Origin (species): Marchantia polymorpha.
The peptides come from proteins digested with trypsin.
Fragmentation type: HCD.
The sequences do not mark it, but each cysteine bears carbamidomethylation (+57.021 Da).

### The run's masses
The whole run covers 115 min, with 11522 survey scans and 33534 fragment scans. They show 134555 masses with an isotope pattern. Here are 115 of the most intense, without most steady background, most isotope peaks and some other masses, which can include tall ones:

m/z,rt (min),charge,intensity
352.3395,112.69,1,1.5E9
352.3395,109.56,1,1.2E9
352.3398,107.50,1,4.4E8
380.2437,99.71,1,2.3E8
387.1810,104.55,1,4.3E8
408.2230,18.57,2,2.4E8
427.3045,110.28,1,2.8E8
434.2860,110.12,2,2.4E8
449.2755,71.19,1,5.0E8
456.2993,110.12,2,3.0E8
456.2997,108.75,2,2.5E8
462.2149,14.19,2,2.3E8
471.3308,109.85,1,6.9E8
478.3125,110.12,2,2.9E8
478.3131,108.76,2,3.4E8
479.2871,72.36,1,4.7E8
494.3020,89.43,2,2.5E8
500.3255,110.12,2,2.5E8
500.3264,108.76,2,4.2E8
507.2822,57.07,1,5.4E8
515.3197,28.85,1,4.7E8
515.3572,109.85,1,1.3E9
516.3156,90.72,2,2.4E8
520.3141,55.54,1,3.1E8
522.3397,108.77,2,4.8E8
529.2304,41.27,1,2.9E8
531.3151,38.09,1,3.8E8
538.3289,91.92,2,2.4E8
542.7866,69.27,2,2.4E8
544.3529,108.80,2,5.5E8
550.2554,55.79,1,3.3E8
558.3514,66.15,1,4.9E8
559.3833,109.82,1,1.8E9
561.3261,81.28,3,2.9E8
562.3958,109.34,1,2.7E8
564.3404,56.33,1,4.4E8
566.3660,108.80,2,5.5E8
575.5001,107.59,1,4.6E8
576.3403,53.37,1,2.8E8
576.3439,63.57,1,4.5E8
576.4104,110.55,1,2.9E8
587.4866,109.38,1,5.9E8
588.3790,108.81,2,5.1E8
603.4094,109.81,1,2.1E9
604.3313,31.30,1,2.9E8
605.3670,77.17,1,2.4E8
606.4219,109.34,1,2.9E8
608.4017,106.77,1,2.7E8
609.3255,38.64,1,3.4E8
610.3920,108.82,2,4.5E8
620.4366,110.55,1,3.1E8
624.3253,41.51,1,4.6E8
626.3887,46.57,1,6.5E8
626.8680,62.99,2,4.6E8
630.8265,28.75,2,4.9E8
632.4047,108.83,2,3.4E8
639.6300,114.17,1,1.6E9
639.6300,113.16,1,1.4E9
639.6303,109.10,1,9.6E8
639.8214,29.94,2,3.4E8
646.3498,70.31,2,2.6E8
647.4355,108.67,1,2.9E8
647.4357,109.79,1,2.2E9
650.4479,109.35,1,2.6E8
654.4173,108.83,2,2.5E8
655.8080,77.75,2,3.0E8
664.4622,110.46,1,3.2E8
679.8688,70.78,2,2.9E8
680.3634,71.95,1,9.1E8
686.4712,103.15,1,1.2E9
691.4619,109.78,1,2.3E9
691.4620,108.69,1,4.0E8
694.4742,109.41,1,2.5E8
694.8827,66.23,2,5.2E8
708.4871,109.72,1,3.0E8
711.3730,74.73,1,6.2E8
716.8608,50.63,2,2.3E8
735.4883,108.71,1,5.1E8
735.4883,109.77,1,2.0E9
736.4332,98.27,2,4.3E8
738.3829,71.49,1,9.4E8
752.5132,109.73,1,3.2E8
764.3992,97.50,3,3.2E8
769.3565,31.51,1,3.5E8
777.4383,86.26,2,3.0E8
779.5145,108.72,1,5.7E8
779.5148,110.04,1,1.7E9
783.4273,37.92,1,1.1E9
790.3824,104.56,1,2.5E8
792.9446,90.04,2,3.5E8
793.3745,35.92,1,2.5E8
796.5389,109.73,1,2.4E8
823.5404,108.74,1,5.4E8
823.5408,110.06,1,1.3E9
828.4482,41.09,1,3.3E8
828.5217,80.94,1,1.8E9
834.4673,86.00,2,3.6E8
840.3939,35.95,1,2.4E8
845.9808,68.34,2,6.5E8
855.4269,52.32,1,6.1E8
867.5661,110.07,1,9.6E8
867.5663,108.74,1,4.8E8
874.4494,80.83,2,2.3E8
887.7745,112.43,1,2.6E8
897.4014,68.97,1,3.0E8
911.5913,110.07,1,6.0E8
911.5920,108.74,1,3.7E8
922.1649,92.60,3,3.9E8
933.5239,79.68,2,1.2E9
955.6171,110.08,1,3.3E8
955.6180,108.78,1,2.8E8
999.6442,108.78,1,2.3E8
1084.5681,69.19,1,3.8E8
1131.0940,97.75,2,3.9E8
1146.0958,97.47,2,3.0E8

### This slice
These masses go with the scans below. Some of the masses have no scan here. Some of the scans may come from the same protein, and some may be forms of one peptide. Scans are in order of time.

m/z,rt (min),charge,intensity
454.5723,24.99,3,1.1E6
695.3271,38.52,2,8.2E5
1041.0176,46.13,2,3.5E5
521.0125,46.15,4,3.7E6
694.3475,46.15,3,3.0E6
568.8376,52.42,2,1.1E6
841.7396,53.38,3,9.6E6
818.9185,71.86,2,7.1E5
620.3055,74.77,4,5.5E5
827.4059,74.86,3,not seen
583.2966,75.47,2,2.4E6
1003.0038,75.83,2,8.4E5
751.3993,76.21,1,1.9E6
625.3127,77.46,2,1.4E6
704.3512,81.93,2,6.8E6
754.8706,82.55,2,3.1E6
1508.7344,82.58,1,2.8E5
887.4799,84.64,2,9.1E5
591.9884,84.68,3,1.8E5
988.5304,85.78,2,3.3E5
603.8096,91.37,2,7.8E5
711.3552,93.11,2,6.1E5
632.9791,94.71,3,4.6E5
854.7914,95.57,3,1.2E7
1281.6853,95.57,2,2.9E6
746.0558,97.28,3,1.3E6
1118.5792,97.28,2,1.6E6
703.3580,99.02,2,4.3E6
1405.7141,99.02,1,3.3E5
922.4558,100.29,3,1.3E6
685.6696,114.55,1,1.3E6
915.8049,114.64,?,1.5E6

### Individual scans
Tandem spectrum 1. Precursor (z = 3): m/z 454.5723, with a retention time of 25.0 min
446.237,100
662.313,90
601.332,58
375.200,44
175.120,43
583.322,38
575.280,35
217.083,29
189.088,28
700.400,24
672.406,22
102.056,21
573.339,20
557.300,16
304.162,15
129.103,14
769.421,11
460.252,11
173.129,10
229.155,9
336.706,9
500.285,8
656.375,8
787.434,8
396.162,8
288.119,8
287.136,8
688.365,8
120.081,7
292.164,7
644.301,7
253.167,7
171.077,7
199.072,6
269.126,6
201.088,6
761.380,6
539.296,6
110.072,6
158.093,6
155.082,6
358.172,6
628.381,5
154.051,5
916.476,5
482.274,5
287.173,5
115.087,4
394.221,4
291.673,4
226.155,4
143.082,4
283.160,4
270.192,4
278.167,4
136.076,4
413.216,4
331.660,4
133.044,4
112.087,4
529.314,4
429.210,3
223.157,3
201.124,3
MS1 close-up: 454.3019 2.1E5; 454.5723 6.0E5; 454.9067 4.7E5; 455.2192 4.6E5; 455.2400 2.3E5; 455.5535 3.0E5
First choice: LRETTVSEAAER
Assignment confidence: secure
Other possibilities: -
From: Kinesin motor domain-containing protein (AXG93_4413s1040, A0A176W369)
Marked peaks:
y1 175.120
y2 304.162
y3 375.200
y4 446.237
y5 575.280
y6 662.313
y6²⁺ 331.660
y7 761.380
b2 270.192
b4 500.285
b5 601.332
b6 700.400
b7 787.434
b7²⁺ 394.221
b8 916.476
y1-NH3 158.093
y2-NH3 287.136
y3-NH3 358.172
y4-NH3 429.210
y6-H2O 644.301
b2-NH3 253.167
b4-H2O 482.274
b5-H2O 583.322
b5-H2O²⁺ 292.164
b7-H2O 769.421
a5 573.339
a6 672.406
int(AA-CO) 115.087
int(AA) 143.082
int(TV-CO) 173.129
int(SE-CO) 189.088
int(SE-H2O) 199.072
int(EA) 201.088
int(TV) 201.124
int(SE) 217.083
int(SEA) 288.119
immonium E 102.056
immonium R-NH3 112.087

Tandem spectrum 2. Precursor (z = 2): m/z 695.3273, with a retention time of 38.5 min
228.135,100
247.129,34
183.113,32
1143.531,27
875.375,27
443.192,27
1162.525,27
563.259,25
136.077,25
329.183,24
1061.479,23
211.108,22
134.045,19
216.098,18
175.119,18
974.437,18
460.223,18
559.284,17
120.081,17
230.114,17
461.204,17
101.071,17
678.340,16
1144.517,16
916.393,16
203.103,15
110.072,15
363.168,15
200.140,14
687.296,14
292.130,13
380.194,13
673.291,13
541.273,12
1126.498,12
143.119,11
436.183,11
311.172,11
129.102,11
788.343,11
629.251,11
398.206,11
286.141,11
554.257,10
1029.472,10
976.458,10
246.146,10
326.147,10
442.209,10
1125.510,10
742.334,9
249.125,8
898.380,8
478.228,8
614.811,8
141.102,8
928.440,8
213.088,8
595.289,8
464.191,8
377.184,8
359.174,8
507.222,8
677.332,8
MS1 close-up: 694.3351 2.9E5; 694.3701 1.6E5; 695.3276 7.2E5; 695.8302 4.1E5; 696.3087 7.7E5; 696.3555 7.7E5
First choice: LNTSVSTHSSELD
Assignment confidence: secure
Other possibilities: -
From: Kinesin motor domain-containing protein (AXG93_4413s1040, A0A176W369)
Marked peaks:
y1 134.045
y2 247.129
y6 687.296
y7 788.343
y8 875.375
y9 974.437
y10 1061.479
y11 1162.525
b2 228.135
b3 329.183
b11 1143.531
y11-H2O 1144.517
b2-NH3 211.108
b3-H2O 311.172
b4-H2O 398.206
b11-H2O 1125.510
b11-NH3 1126.498
b11-H2O²⁺ 563.259
a2 200.140
int(NT) 216.098
int(STH) 326.147
immonium H 110.072

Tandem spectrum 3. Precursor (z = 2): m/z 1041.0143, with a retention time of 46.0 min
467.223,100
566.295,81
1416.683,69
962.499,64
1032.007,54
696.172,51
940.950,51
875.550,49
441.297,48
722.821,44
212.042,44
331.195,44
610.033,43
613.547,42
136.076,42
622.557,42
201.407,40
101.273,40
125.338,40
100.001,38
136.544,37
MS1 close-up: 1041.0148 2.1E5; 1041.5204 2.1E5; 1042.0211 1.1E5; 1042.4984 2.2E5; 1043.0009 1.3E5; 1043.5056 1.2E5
First choice: SLHEVVSTHETGSSDVLQR
Assignment confidence: probable
Other possibilities: -
From: Kinesin motor domain-containing protein (AXG93_4413s1040, A0A176W369)
Marked peaks:
y9 962.499
y13 1416.683
y17²⁺ 940.950
b4 467.223
b5 566.295
precursor-H2O²⁺ 1032.007

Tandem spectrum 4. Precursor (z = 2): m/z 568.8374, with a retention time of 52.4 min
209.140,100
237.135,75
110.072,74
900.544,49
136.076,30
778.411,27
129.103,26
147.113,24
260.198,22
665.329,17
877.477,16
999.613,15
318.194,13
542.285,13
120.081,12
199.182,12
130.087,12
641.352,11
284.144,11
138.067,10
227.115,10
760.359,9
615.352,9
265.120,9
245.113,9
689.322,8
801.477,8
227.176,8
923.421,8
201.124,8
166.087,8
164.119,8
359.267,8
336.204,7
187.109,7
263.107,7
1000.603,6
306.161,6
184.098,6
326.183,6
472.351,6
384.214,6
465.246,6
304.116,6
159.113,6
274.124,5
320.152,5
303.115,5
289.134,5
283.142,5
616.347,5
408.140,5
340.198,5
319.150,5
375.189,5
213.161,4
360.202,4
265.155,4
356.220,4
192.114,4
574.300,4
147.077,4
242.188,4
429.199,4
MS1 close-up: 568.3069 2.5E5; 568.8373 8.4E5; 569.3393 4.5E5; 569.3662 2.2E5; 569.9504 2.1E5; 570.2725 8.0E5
First choice: HVVEAELVLK
Assignment confidence: secure
Other possibilities: -
From: Kinesin motor domain-containing protein (AXG93_4413s1040, A0A176W369)
Marked peaks:
y1 147.113
y2 260.198
y3 359.267
y4 472.351
y7 801.477
y8 900.544
y9 999.613
b2 237.135
b3 336.204
b4 465.246
b6 665.329
b7 778.411
b8 877.477
y1-H2O 129.103
y1-NH3 130.087
y2-H2O 242.188
b3-H2O 318.194
a2 209.140
int(LV) 213.161
int(VEAE) 429.199
immonium H 110.072

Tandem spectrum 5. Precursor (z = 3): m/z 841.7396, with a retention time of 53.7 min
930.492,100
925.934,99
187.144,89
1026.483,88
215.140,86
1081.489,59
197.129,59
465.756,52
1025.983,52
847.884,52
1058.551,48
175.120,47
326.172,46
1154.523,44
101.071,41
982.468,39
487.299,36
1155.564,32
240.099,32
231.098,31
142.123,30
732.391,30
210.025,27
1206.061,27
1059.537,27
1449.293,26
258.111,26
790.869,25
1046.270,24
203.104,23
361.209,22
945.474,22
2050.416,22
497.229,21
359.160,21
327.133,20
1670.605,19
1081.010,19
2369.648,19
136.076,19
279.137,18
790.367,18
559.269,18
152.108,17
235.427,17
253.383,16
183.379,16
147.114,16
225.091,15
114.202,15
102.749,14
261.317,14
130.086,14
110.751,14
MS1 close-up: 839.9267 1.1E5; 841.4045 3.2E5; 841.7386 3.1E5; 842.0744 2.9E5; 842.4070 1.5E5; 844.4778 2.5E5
First choice: ITEQSLGVDYQDDQPTGSTPSKR at M+1
Assignment confidence: secure
Other possibilities: -
From: Kinesin motor domain-containing protein (AXG93_4413s1040, A0A176W369)
Marked peaks:
y1 175.120
y2²⁺ 152.108
y4 487.299
y7 732.391
y9 930.492
y9²⁺ 465.756
y10 1058.551
y14²⁺ 790.367
y15²⁺ 847.884
y17²⁺ 925.934
y18²⁺ 982.468
y19²⁺ 1025.983
y21²⁺ 1154.523
b2 215.140
b5 559.269
y11-H2O 1155.564
y20-H2O²⁺ 1081.010
y20-NH3²⁺ 1081.489
b2-H2O 197.129
b3-H2O 326.172
a2 187.144
int(TE-CO) 203.104
int(TE) 231.098
immonium Q 101.071
immonium Y 136.076
y14²⁺+i 790.869
y19²⁺+i 1026.483

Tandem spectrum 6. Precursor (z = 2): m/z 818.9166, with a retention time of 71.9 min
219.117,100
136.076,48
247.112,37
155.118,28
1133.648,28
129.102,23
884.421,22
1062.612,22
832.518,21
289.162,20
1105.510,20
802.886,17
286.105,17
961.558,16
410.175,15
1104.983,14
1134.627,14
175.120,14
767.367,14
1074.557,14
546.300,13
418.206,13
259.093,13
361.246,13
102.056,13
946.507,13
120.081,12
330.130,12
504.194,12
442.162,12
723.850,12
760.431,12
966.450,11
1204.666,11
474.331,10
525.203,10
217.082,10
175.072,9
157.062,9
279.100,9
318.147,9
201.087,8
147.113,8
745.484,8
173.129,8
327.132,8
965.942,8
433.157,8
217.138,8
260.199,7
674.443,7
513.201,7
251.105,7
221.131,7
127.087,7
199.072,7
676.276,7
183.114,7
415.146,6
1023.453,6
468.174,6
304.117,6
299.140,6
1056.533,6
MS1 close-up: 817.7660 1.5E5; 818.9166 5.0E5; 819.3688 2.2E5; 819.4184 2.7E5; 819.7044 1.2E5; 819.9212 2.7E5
First choice: SSEEAATESASLLTLK
Assignment confidence: secure
Other possibilities: -
From: Kinesin motor domain-containing protein (AXG93_4413s1040, A0A176W369)
Marked peaks:
y1 147.113
y2 260.199
y3 361.246
y4 474.331
y6 674.443
y7 745.484
y8 832.518
y9 961.558
y10 1062.612
y11 1133.648
b2 175.072
b3 304.117
b4 433.157
b5 504.194
b7 676.276
y1-H2O 129.102
b2-H2O 157.062
b3-H2O 286.105
b4-H2O 415.146
int(EEA) 330.130
immonium E 102.056
Another precursor seems to contribute: M(ox)VYDYYASGAEDQWTLKENR (3+), giving y1 175.120, b2 247.112, y2 289.162, b3 410.175, y3 418.206, b4 525.203, y4 546.300, y6 760.431, y7 946.507

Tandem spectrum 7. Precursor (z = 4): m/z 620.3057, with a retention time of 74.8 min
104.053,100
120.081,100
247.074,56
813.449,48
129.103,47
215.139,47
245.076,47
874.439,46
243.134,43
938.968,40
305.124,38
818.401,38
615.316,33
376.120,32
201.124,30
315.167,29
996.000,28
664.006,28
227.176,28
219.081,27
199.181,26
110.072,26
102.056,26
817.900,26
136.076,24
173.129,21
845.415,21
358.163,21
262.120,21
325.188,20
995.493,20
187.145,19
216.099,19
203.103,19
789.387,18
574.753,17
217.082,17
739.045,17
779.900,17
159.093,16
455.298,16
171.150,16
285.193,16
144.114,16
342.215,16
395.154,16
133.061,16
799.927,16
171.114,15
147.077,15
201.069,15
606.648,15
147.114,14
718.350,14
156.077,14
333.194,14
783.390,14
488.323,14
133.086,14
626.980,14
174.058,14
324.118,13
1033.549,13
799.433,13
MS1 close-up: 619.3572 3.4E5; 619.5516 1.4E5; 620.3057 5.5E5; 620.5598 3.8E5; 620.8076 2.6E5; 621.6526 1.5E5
First choice: MDELLEICVKDTNKAEQQWK
Assignment confidence: secure
Other possibilities: -
From: Kinesin motor domain-containing protein (AXG93_4413s1040, A0A176W369)
Marked peaks:
y1 147.114
y2 333.194
y5 718.350
y6 789.387
y13²⁺ 817.900
y14²⁺ 874.439
y15²⁺ 938.968
y16²⁺ 995.493
y16³⁺ 664.006
b2 247.074
b3 376.120
b14²⁺ 845.415
y1-H2O 129.103
a2 219.081
int(DEL) 358.163
immonium E 102.056
immonium M 104.053
immonium W 159.093
y13²⁺+i 818.401
y16²⁺+i 996.000

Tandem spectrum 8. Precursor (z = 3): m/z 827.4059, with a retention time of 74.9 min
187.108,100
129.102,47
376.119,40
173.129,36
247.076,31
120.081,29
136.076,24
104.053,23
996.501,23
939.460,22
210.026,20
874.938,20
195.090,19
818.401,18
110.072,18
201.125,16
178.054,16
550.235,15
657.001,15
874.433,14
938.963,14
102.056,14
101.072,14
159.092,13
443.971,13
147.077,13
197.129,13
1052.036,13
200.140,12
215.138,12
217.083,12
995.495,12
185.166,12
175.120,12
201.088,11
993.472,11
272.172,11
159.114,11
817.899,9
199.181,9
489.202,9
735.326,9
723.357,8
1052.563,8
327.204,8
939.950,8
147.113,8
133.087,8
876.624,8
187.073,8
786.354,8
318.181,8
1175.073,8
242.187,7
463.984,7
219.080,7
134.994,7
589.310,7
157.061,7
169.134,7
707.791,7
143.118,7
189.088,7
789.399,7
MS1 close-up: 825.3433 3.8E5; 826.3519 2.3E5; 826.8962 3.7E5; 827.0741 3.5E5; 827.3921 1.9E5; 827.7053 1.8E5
First choice: MDELLEICVKDTNKAEQQWK at M+2
Assignment confidence: probable
Other possibilities: -
From: Kinesin motor domain-containing protein (AXG93_4413s1040, A0A176W369)
Marked peaks:
y1 147.113
y4 589.310
y6 789.399
y13²⁺ 817.899
y14²⁺ 874.433
y15²⁺ 938.963
y16²⁺ 995.495
y17²⁺ 1052.036
b2 247.076
b3 376.119
b4 489.202
y1-H2O 129.102
a2 219.080
immonium Q 101.072
immonium E 102.056
immonium M 104.053
immonium W 159.092
y13²⁺+i 818.401
y14²⁺+i 874.938
y15²⁺+i 939.460

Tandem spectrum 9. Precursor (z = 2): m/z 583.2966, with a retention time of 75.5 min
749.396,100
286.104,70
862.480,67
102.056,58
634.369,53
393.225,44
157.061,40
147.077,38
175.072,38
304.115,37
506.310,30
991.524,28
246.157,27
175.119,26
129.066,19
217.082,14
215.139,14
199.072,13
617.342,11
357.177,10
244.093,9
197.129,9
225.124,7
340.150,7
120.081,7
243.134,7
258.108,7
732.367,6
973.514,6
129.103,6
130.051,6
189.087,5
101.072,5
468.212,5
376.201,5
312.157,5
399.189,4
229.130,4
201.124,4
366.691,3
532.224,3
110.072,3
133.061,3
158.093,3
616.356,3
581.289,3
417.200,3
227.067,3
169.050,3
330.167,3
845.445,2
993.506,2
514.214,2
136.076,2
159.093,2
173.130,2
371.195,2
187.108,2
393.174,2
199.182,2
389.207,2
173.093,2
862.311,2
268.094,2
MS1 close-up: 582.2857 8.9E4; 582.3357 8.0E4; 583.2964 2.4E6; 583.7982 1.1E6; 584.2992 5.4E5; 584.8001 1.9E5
First choice: SSELDQLFAR
Assignment confidence: secure
Other possibilities: -
From: Kinesin motor domain-containing protein (AXG93_4413s1040, A0A176W369)
Marked peaks:
y1 175.119
y2 246.157
y3 393.225
y4 506.310
y5 634.369
y6 749.396
y7 862.480
y8 991.524
b2 175.072
b3 304.115
b4 417.200
b5 532.224
y1-NH3 158.093
y2-NH3 229.130
y3-NH3 376.201
y5-NH3 617.342
y6-NH3 732.367
y6-NH3²⁺ 366.691
y7-NH3 845.445
y8-H2O 973.514
b2-H2O 157.061
b3-H2O 286.104
b4-H2O 399.189
b5-H2O 514.214
a2 147.077
a4 389.207
int(SE-CO) 189.087
int(SE-H2O) 199.072
int(EL-CO) 215.139
int(SE) 217.082
int(EL-H2O) 225.124
int(EL) 243.134
int(DQ) 244.093
int(SEL-H2O) 312.157
int(SEL) 330.167
int(LDQ) 357.177
immonium Q 101.072
immonium E 102.056
immonium F 120.081

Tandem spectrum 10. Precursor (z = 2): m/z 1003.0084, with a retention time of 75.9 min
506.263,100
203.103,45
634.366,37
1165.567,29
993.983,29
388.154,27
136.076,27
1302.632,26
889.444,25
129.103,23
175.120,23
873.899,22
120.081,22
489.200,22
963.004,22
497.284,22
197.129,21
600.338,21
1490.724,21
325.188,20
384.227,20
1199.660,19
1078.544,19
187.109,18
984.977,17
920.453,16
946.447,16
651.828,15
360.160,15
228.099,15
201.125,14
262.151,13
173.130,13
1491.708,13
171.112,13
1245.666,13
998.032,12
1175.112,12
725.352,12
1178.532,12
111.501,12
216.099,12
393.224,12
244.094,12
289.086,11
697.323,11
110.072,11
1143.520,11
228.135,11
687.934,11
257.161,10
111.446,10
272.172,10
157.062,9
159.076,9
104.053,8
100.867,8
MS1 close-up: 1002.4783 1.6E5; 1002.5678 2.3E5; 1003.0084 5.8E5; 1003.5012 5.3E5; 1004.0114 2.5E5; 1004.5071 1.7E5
Compared with scan 2, the neutral mass is about 615.36 Da heavier. Recurring here: that scan's b2 and b11. Shifted by that mass: that scan's y6 to 1302.632 (y11 here), y8 to 1490.724 (y13 here).
First choice: LNTSVSTHSSELDQLFAR
Assignment confidence: secure
Other possibilities: -
From: Kinesin motor domain-containing protein (AXG93_4413s1040, A0A176W369)
Marked peaks:
y1 175.120
y3 393.224
y5 634.366
y9 1078.544
y10 1165.567
y11 1302.632
y11²⁺ 651.828
y13 1490.724
y16²⁺ 889.444
y17²⁺ 946.447
b2 228.135
b11 1143.520
precursor-H2O²⁺ 993.983
immonium H 110.072
immonium F 120.081

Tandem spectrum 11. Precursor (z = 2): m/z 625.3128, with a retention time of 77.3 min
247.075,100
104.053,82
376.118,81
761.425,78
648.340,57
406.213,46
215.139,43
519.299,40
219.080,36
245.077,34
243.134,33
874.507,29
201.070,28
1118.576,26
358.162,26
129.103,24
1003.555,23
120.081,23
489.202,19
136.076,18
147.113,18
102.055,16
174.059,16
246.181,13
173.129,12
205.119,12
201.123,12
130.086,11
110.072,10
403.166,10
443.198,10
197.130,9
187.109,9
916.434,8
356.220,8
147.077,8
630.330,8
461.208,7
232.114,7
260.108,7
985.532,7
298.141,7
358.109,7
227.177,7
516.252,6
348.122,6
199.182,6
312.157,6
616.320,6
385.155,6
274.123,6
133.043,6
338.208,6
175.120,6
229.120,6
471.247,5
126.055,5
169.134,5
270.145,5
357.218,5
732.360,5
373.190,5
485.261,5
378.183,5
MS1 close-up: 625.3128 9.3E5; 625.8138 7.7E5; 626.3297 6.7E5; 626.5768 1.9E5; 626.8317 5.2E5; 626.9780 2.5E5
Compared with scan 7, this peptide measures about 1228.58 Da lighter. Shared peaks include that scan's b2, b3 and y1.
First choice: MDELLEICVK
Assignment confidence: secure
Other possibilities: -
From: Kinesin motor domain-containing protein (AXG93_4413s1040, A0A176W369)
Marked peaks:
y1 147.113
y2 246.181
y3 406.213
y4 519.299
y5 648.340
y6 761.425
y7 874.507
y8 1003.555
y9 1118.576
b2 247.075
b3 376.118
b4 489.202
y1-H2O 129.103
y1-NH3 130.086
y5-H2O 630.330
y8-H2O 985.532
b3-H2O 358.109
a2 219.080
a3 348.122
a4 461.208
int(LL-CO) 199.182
int(EL-CO) 215.139
int(LL) 227.177
int(CV-CO) 232.114
int(EL) 243.134
int(DE) 245.077
int(CV) 260.108
int(IC) 274.123
int(ELL-H2O) 338.208
int(ELL) 356.220
int(DEL) 358.162
int(ICV) 373.190
int(EIC-H2O) 385.155
int(EIC) 403.166
int(DELL) 471.247
int(ELLE) 485.261
int(LEIC) 516.252
immonium E 102.055
immonium M 104.053
immonium C(cam) 133.043

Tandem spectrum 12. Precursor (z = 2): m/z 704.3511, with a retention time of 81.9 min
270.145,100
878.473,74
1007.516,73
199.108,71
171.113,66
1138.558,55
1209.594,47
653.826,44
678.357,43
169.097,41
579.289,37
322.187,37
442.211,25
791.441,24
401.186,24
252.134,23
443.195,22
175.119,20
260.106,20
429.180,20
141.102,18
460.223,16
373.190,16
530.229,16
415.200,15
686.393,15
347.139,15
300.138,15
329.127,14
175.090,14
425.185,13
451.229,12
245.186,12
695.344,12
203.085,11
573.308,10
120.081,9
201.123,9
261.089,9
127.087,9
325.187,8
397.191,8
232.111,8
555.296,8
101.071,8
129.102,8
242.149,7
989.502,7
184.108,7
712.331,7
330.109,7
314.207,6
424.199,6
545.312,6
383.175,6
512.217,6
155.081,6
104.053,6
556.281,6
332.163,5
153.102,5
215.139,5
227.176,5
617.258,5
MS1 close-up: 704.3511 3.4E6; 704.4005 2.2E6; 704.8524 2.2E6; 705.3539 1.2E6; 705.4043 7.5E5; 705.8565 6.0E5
First choice: TPAMESLVQEFR
Assignment confidence: secure
Other possibilities: -
From: Kinesin motor domain-containing protein (AXG93_4413s1040, A0A176W369)
Marked peaks:
y1 175.119
y2 322.187
y3 451.229
y4 579.289
y5 678.357
y6 791.441
y7 878.473
y8 1007.516
y9 1138.558
y10 1209.594
y11²⁺ 653.826
b2 199.108
b3 270.145
b4 401.186
b5 530.229
b6 617.258
y8-H2O 989.502
b3-H2O 252.134
b4-H2O 383.175
b5-H2O 512.217
b7-H2O 712.331
a2 171.113
a3 242.149
a4 373.190
precursor-H2O²⁺ 695.344
int(PA-CO) 141.102
int(PA) 169.097
int(AM-CO) 175.090
int(SL) 201.123
int(AM) 203.085
int(ME) 261.089
int(PAM) 300.138
int(PAME) 429.180
immonium Q 101.071
immonium M 104.053
immonium F 120.081

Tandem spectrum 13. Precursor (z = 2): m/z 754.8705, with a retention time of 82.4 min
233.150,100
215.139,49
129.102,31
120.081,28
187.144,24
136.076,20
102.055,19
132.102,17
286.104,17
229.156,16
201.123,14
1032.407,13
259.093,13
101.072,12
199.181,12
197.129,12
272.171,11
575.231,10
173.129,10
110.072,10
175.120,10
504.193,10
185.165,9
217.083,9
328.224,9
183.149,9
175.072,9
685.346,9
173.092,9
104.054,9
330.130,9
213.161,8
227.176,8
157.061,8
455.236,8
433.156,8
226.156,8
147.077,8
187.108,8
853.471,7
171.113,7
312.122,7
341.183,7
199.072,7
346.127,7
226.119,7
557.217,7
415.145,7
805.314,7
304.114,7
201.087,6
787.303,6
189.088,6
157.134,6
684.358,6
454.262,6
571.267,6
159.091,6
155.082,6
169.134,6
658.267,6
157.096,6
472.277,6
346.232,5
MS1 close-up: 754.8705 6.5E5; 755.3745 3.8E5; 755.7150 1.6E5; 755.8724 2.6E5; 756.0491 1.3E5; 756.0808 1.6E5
Compared with scan 6, this peptide measures about 128.09 Da lighter. The peaks in common include that scan's b2, b3, b4 and b5. Shifted by that mass: scan 6's y2 to 132.102 (y1 here), y3 to 233.150 (y2 here), y4 to 346.232 (y3 here).
First choice: SSEEAATESASLLTL
Assignment confidence: secure
Other possibilities: -
From: Kinesin motor domain-containing protein (AXG93_4413s1040, A0A176W369)
Marked peaks:
y1 132.102
y2 233.150
y3 346.232
b2 175.072
b3 304.114
b4 433.156
b5 504.193
b6 575.231
b8 805.314
y2-H2O 215.139
y3-H2O 328.224
b2-H2O 157.061
b3-H2O 286.104
b4-H2O 415.145
b6-H2O 557.217
b7-H2O 658.267
b8-H2O 787.303
b11-H2O 1032.407
a2 147.077
int(EEA-H2O) 312.122
int(EEA) 330.130
int(SEE) 346.127
immonium E 102.055

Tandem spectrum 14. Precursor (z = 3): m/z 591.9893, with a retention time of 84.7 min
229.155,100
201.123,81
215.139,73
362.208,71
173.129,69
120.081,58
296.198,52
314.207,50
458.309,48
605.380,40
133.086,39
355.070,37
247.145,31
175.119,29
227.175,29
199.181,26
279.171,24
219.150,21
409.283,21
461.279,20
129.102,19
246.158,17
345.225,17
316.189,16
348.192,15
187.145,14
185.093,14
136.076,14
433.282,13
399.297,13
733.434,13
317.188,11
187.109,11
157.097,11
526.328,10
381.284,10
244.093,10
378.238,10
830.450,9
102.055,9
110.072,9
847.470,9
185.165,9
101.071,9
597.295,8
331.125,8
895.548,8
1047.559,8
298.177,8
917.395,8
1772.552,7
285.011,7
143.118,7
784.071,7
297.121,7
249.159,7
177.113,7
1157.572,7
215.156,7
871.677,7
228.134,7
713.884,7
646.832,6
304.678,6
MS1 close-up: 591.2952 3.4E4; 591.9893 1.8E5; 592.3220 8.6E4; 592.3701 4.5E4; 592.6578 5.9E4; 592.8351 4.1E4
First choice: SLINEGLEANQFLVAR
Assignment confidence: secure
Other possibilities: -
From: Kinesin motor domain-containing protein (AXG93_4413s1040, A0A176W369)
Marked peaks:
y1 175.119
y2 246.158
y3 345.225
y4 458.309
y5 605.380
y6 733.434
y9 1047.559
b2 201.123
b3 314.207
y7-NH3 830.450
b3-H2O 296.198
a2 173.129
immonium Q 101.071
immonium E 102.055
immonium F 120.081

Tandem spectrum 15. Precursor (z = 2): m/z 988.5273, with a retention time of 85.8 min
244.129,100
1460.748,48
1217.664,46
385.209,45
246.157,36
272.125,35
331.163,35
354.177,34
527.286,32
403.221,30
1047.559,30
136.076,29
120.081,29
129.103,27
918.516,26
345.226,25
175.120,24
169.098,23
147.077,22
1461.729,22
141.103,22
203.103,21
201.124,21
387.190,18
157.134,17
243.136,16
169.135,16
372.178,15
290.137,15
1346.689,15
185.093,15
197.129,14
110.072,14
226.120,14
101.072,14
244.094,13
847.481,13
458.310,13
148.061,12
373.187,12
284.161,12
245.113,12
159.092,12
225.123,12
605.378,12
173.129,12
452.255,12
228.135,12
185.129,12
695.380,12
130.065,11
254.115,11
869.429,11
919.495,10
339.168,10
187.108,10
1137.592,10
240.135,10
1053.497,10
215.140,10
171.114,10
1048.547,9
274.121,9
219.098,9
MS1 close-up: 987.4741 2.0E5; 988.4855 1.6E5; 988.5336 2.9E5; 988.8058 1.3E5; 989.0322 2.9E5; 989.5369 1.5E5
Against scan 14, the neutral mass is about 202.09 Da heavier. The peaks in common include that scan's y1, y2, y3, y4, y5 and y9. Shifted by that mass: scan 14's b2 to 403.221 (b4 here).
First choice: TTSLINEGLEANQFLVAR
Assignment confidence: secure
Other possibilities: -
From: Kinesin motor domain-containing protein (AXG93_4413s1040, A0A176W369)
Marked peaks:
y1 175.120
y2 246.157
y3 345.226
y4 458.310
y5 605.378
y7 847.481
y8 918.516
y9 1047.559
y11 1217.664
y13 1460.748
b2 203.103
b3 290.137
b4 403.221
b2-H2O 185.093
b3-H2O 272.125
b4-H2O 385.209
immonium Q 101.072
immonium F 120.081

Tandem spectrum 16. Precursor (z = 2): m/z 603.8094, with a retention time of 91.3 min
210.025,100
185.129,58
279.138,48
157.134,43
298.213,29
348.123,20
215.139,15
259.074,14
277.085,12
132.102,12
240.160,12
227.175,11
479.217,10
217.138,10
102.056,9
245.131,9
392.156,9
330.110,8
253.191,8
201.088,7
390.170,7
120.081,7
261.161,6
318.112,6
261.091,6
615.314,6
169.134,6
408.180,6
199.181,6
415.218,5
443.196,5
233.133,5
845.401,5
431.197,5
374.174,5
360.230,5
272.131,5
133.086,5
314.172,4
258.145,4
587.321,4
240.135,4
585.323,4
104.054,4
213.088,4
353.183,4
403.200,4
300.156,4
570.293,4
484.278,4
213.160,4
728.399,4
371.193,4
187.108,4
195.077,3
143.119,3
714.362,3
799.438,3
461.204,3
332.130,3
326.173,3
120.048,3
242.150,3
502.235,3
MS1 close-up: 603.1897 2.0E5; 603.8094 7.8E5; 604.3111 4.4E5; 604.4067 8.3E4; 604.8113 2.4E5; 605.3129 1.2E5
First choice: ALLMEGIAEM(ox)L
Assignment confidence: secure
Other possibilities: -
From: Kinesin motor domain-containing protein (AXG93_4413s1040, A0A176W369)
Marked peaks:
y1 132.102
y2 279.138
y3 408.180
y4 479.217
b2 185.129
b3 298.213
b6 615.314
b7 728.399
b8 799.438
y2-CH4SO 215.139
y3-H2O 390.170
y4-CH4SO 415.218
y4-H2O 461.204
y6-CH4SO 585.323
y7-CH4SO 714.362
a2 157.134
a6 587.321
int(GIA) 242.150
int(EGI) 300.156
int(IAE) 314.172
int(MEG) 318.112
int(AEM(ox)-H2O) 330.110
int(AEM(ox)) 348.123
int(EGIA) 371.193
int(LME) 374.174
int(LMEG) 431.197
immonium E 102.056
immonium M 104.054

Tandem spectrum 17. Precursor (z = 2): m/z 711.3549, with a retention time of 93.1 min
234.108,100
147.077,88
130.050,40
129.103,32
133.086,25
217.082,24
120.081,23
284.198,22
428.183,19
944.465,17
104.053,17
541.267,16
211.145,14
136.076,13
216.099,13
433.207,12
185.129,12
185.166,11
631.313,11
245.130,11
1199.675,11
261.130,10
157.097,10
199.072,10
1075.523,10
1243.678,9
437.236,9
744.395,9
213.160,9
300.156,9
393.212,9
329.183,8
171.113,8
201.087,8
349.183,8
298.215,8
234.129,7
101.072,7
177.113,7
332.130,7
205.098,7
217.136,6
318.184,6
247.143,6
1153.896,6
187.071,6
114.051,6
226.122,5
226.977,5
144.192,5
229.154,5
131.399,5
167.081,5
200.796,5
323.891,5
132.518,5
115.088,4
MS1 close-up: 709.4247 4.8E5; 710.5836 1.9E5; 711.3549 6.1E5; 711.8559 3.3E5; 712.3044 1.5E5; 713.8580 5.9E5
First choice: ALLM(ox)EGIAEMLSQ
Assignment confidence: secure
Other possibilities: -
From: Kinesin motor domain-containing protein (AXG93_4413s1040, A0A176W369)
Marked peaks:
y1 147.077
y2 234.108
b2 185.129
b3 298.215
b6 631.313
b7 744.395
b9 944.465
b10 1075.523
y1-NH3 130.050
y2-H2O 216.099
y2-NH3 217.082
y3-H2O 329.183
int(GI) 171.113
int(EG) 187.071
int(AE) 201.087
int(ML-CO) 217.136
int(ML) 245.130
int(EGI) 300.156
int(AEM) 332.130
immonium Q 101.072
immonium M 104.053

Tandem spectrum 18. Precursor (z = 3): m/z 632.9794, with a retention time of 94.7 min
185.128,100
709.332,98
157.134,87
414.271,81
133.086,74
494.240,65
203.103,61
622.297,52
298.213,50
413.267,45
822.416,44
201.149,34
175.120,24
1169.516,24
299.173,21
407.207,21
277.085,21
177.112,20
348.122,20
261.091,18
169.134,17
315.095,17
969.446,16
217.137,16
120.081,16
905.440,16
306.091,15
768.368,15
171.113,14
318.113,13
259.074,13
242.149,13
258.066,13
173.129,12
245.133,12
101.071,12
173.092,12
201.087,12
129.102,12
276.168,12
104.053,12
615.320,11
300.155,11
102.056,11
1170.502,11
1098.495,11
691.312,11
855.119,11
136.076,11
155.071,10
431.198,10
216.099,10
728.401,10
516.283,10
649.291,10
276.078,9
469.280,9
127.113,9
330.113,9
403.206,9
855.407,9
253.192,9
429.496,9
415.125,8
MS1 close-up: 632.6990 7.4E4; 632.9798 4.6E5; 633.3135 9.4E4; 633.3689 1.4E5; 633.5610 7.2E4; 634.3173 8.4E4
Compared with scan 17, this peptide measures about 475.22 Da heavier. The peaks in common include that scan's b2 and b3. Moved by the same mass: that scan's y1 to 622.297 (y5 here), y2 to 709.332 (y6 here).
First choice: ALLMEGIAEM(ox)LSQSMTR
Assignment confidence: secure
Other possibilities: -
From: Kinesin motor domain-containing protein (AXG93_4413s1040, A0A176W369)
Marked peaks:
y1 175.120
y2 276.168
y3 407.207
y4 494.240
y5 622.297
y6 709.332
y7 822.416
y8 969.446
y9 1098.495
y10 1169.516
b2 185.128
b3 298.213
b6 615.320
b7 728.401
y6-H2O 691.312
a2 157.134
int(GI) 171.113
int(AE-CO) 173.092
int(AE) 201.087
int(SQ) 216.099
int(LM-CO) 217.137
int(GIA) 242.149
int(LM) 245.133
int(EM(ox)-H2O) 259.074
int(ME) 261.091
int(EM(ox)) 277.085
int(EGI) 300.155
int(MEG) 318.113
int(AEM(ox)-H2O) 330.113
int(AEM(ox)) 348.122
int(LMEG) 431.198
immonium Q 101.071
immonium E 102.056
immonium M 104.053

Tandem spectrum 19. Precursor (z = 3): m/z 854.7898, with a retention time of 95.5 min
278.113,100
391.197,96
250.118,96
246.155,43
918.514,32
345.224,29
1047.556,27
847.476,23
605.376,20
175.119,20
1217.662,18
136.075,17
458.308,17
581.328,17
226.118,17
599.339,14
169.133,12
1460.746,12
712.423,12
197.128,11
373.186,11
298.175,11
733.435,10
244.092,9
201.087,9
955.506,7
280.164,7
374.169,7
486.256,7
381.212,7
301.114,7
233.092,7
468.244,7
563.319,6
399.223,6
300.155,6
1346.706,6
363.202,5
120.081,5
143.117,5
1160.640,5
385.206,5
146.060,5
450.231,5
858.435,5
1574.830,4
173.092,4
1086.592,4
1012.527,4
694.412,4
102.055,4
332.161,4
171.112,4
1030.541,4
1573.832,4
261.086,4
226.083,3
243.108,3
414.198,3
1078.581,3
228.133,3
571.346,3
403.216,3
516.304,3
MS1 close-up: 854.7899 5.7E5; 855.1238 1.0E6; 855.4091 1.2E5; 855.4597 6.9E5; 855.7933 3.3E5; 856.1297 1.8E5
Compared with scan 15, the neutral mass is about 586.31 Da heavier. The peaks in common include that scan's y3, y4, y5, y7, y8, y9, y11 and y13.
First choice: NYIPVTTSLINEGLEANQFLVAR
Assignment confidence: secure
Other possibilities: -
From: Kinesin motor domain-containing protein (AXG93_4413s1040, A0A176W369)
Marked peaks:
y1 175.119
y2 246.155
y3 345.224
y4 458.308
y5 605.376
y6 733.435
y7 847.476
y8 918.514
y9 1047.556
y10 1160.640
y11 1217.662
y12 1346.706
y13 1460.746
y14 1573.832
y20²⁺ 1086.592
b2 278.113
b3 391.197
b2-NH3 261.086
b3-H2O 373.186
b3-NH3 374.169
b8-H2O 858.435
a2 250.118
a3 363.202
int(GL-CO) 143.117
int(PV-CO) 169.133
int(GL) 171.112
int(EA-CO) 173.092
int(PV) 197.128
int(EA) 201.087
int(NE-H2O) 226.083
int(IN) 228.133
int(NQ) 243.108
int(NE) 244.092
int(PVT-H2O) 280.164
int(PVT) 298.175
int(EGL) 300.155
int(NEG) 301.114
int(PVTT) 399.223
int(TTSL) 403.216
int(INEG) 414.198
int(PVTTS) 486.256
int(PVTTSL) 599.339
immonium E 102.055
immonium F 120.081
immonium Y 136.075
y14+i 1574.830

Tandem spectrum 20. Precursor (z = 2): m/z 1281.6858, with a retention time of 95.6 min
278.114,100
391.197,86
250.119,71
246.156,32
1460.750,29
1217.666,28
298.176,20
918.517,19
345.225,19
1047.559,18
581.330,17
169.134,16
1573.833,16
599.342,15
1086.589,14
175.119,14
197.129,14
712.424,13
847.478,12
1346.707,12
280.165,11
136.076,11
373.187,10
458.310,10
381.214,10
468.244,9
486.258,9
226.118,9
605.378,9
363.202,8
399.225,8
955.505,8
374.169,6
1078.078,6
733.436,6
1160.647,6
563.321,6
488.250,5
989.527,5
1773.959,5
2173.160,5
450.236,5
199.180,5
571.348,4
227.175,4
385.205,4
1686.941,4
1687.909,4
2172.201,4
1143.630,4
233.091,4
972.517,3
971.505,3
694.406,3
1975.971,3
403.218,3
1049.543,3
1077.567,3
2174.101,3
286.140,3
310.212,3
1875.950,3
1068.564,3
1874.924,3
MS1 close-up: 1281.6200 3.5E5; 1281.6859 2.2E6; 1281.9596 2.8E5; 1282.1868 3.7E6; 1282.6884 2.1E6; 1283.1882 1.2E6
Same neutral mass as scan 19, in a different charge state and at about the same time. Recurring here: scan 19's y8, y9, y10, y11, y12, y13, y14 and y20²⁺.
First choice: NYIPVTTSLINEGLEANQFLVAR
Assignment confidence: secure
Other possibilities: -
From: Kinesin motor domain-containing protein (AXG93_4413s1040, A0A176W369)
Marked peaks:
y1 175.119
y2 246.156
y3 345.225
y4 458.310
y5 605.378
y6 733.436
y7 847.478
y8 918.517
y9 1047.559
y10 1160.647
y11 1217.666
y12 1346.707
y13 1460.750
y14 1573.833
y16 1773.959
y20²⁺ 1086.589
b2 278.114
b3 391.197
b4 488.250
b9 989.527
y20-NH3²⁺ 1078.078
b3-H2O 373.187
b3-NH3 374.169
a2 250.119
a3 363.202
int(PV-CO) 169.134
int(PV) 197.129
int(LI-CO) 199.180
int(LI) 227.175
int(PVT-H2O) 280.165
int(PVT) 298.176
int(IPV) 310.212
int(PVTT) 399.225
int(TTSL) 403.218
int(PVTTS) 486.258
int(PVTTSL) 599.342
immonium Y 136.076

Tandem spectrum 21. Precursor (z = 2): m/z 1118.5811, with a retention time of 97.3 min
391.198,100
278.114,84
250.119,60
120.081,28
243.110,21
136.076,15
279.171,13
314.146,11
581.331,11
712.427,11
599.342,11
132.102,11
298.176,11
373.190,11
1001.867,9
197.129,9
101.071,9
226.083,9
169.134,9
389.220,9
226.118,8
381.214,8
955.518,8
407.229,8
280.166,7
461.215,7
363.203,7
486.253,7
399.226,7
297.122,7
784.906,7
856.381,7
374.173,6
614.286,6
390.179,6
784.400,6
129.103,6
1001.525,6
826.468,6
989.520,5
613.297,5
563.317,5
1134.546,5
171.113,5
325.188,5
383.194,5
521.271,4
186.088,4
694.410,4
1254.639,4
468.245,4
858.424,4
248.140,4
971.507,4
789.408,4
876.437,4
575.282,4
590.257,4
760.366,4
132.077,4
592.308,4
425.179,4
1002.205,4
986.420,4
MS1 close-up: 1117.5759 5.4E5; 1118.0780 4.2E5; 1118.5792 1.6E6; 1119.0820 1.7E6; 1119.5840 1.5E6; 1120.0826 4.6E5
Compared with scan 19, this peptide measures about 326.20 Da lighter. Shared peaks include that scan's b2 and b3. Moved by the same mass: scan 19's y4 to 132.102 (y1 here), y5 to 279.171 (y2 here), y6 to 407.229 (y3 here), y7 to 521.271 (y4 here), y8 to 592.308 (y5 here).
First choice: NYIPVTTSLINEGLEANQFL
Assignment confidence: secure
Other possibilities: -
From: Kinesin motor domain-containing protein (AXG93_4413s1040, A0A176W369)
Marked peaks:
y1 132.102
y2 279.171
y3 407.229
y4 521.271
y5 592.308
y10 1134.546
b2 278.114
b3 391.198
b7 789.408
b8 876.437
b9 989.520
y3-H2O 389.220
y5-NH3 575.282
b3-H2O 373.190
b3-NH3 374.173
b8-H2O 858.424
b9-H2O 971.507
a2 250.119
a3 363.203
int(PV-CO) 169.134
int(GL) 171.113
int(AN) 186.088
int(PV) 197.129
int(NQ) 243.110
int(PVT-H2O) 280.166
int(PVT) 298.176
int(ANQ) 314.146
int(NQF) 390.179
int(PVTT) 399.226
int(ANQF) 461.215
int(PVTTS) 486.253
int(PVTTSL) 599.342
immonium Q 101.071
immonium F 120.081
immonium Y 136.076

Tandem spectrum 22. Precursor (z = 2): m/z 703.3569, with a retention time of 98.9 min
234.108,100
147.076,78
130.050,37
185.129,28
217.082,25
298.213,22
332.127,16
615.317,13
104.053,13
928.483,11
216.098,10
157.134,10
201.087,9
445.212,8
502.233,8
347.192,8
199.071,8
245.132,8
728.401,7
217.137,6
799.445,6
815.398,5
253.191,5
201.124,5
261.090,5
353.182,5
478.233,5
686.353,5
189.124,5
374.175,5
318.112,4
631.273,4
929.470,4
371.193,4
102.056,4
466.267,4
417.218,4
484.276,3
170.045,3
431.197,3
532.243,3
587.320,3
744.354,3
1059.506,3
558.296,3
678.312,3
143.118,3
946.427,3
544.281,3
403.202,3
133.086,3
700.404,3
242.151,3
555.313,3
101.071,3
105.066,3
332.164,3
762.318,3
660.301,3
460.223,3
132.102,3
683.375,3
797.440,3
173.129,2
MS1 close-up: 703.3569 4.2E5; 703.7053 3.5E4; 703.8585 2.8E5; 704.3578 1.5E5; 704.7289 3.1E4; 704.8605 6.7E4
Compared with scan 17, the neutral mass is about 16.00 Da lighter. The peaks in common include that scan's b2, b3, y1 and y2. Moved by the same mass: that scan's b6 to 615.317, b7 to 728.401, b9 to 928.483.
First choice: ALLMEGIAEMLSQ
Assignment confidence: secure
Other possibilities: -
From: Kinesin motor domain-containing protein (AXG93_4413s1040, A0A176W369)
Marked peaks:
y1 147.076
y2 234.108
y3 347.192
y4 478.233
y6 678.312
b2 185.129
b3 298.213
b5 558.296
b6 615.317
b7 728.401
b8 799.445
b9 928.483
y1-NH3 130.050
y2-H2O 216.098
y2-NH3 217.082
y4-H2O 460.223
y6-H2O 660.301
a2 157.134
a6 587.320
a7 700.404
int(LS-CO) 173.129
int(AE) 201.087
int(LS) 201.124
int(LM-CO) 217.137
int(GIA) 242.151
int(LM) 245.132
int(ME) 261.090
int(MEG) 318.112
int(AEM) 332.127
int(MLS) 332.164
int(EGIA) 371.193
int(LME) 374.175
int(LMEG) 431.197
int(IAEM) 445.212
immonium Q 101.071
immonium E 102.056
immonium M 104.053

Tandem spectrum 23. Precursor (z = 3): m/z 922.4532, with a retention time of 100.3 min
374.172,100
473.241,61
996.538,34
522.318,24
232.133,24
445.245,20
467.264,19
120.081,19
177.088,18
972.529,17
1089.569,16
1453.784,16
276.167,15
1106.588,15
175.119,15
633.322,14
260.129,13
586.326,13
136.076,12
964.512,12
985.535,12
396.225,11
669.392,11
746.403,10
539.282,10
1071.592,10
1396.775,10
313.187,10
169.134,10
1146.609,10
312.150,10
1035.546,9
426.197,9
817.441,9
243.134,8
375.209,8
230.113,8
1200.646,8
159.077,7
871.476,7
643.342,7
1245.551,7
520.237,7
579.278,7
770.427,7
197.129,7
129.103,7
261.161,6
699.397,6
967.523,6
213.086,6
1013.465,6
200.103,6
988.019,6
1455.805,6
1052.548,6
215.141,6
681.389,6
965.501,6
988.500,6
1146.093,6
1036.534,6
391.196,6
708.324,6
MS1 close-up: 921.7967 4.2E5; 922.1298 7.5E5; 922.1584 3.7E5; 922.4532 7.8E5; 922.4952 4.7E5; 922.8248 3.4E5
First choice: SAALN(deam)TAVEADIEDGTVAAFALIEDTR at M+1
Assignment confidence: probable
Other possibilities: SAALNTAVEADIEDGTVAAFALIEDTR at M+2 [outside chance]
Either deamidation, or the instrument picked a heavier isotope.
From: Kinesin motor domain-containing protein (AXG93_4413s1040, A0A176W369)
Marked peaks, taking the likeliest candidate:
y1 175.119
y2 276.167
y3 391.196
y4 520.237
y5 633.322
y6 746.403
y7 817.441
y8 964.512
y9 1035.546
y10 1106.588
b2 159.077
b3 230.113
y3-NH3 374.172
y10-NH3 1089.569
immonium F 120.081

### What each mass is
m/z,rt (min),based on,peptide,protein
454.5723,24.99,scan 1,LRETTVSEAAER,Kinesin motor domain-containing protein (A0A176W369)
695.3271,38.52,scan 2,LNTSVSTHSSELD,Kinesin motor domain-containing protein (A0A176W369)
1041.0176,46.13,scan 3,SLHEVVSTHETGSSDVLQR,Kinesin motor domain-containing protein (A0A176W369)
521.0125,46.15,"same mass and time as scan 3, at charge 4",SLHEVVSTHETGSSDVLQR,Kinesin motor domain-containing protein (A0A176W369)
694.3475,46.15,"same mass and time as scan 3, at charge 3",SLHEVVSTHETGSSDVLQR,Kinesin motor domain-containing protein (A0A176W369)
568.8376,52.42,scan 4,HVVEAELVLK,Kinesin motor domain-containing protein (A0A176W369)
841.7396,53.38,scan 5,ITEQSLGVDYQDDQPTGSTPSKR at M+1,Kinesin motor domain-containing protein (A0A176W369)
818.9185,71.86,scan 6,SSEEAATESASLLTLK,Kinesin motor domain-containing protein (A0A176W369)
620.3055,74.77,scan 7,MDELLEICVKDTNKAEQQWK,Kinesin motor domain-containing protein (A0A176W369)
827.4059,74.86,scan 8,MDELLEICVKDTNKAEQQWK at M+2,Kinesin motor domain-containing protein (A0A176W369)
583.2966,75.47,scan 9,SSELDQLFAR,Kinesin motor domain-containing protein (A0A176W369)
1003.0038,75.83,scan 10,LNTSVSTHSSELDQLFAR,Kinesin motor domain-containing protein (A0A176W369)
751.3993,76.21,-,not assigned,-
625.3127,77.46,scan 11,MDELLEICVK,Kinesin motor domain-containing protein (A0A176W369)
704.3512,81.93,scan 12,TPAMESLVQEFR,Kinesin motor domain-containing protein (A0A176W369)
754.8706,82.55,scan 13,SSEEAATESASLLTL,Kinesin motor domain-containing protein (A0A176W369)
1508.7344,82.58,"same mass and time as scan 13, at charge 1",SSEEAATESASLLTL,Kinesin motor domain-containing protein (A0A176W369)
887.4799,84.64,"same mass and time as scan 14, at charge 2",SLINEGLEANQFLVAR,Kinesin motor domain-containing protein (A0A176W369)
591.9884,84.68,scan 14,SLINEGLEANQFLVAR,Kinesin motor domain-containing protein (A0A176W369)
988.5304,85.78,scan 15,TTSLINEGLEANQFLVAR,Kinesin motor domain-containing protein (A0A176W369)
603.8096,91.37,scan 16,ALLMEGIAEM(ox)L,Kinesin motor domain-containing protein (A0A176W369)
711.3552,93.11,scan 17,ALLM(ox)EGIAEMLSQ,Kinesin motor domain-containing protein (A0A176W369)
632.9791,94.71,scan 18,ALLMEGIAEM(ox)LSQSMTR,Kinesin motor domain-containing protein (A0A176W369)
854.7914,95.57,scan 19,NYIPVTTSLINEGLEANQFLVAR,Kinesin motor domain-containing protein (A0A176W369)
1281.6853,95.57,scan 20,NYIPVTTSLINEGLEANQFLVAR,Kinesin motor domain-containing protein (A0A176W369)
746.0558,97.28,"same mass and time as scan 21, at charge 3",NYIPVTTSLINEGLEANQFL,Kinesin motor domain-containing protein (A0A176W369)
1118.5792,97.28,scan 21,NYIPVTTSLINEGLEANQFL,Kinesin motor domain-containing protein (A0A176W369)
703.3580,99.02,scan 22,ALLMEGIAEMLSQ,Kinesin motor domain-containing protein (A0A176W369)
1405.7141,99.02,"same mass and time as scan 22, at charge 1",ALLMEGIAEMLSQ,Kinesin motor domain-containing protein (A0A176W369)
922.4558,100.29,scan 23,SAALN(deam)TAVEADIEDGTVAAFALIEDTR at M+1,Kinesin motor domain-containing protein (A0A176W369)
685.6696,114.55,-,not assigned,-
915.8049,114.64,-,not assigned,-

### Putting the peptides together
- Scans 1, 2, 3, 4, 5, 6, 7, 8, 9, 10, 11, 12, 13, 14, 15, 16, 17, 18, 19, 20, 21, 22 and 23: 20 peptides of Kinesin motor domain-containing protein (AXG93_4413s1040, A0A176W369). These scans cover residues 603-649, 732-748, 760-771, 795-810, 814-833, 845-894, 932-954 and 969-980 of its 1016 residues.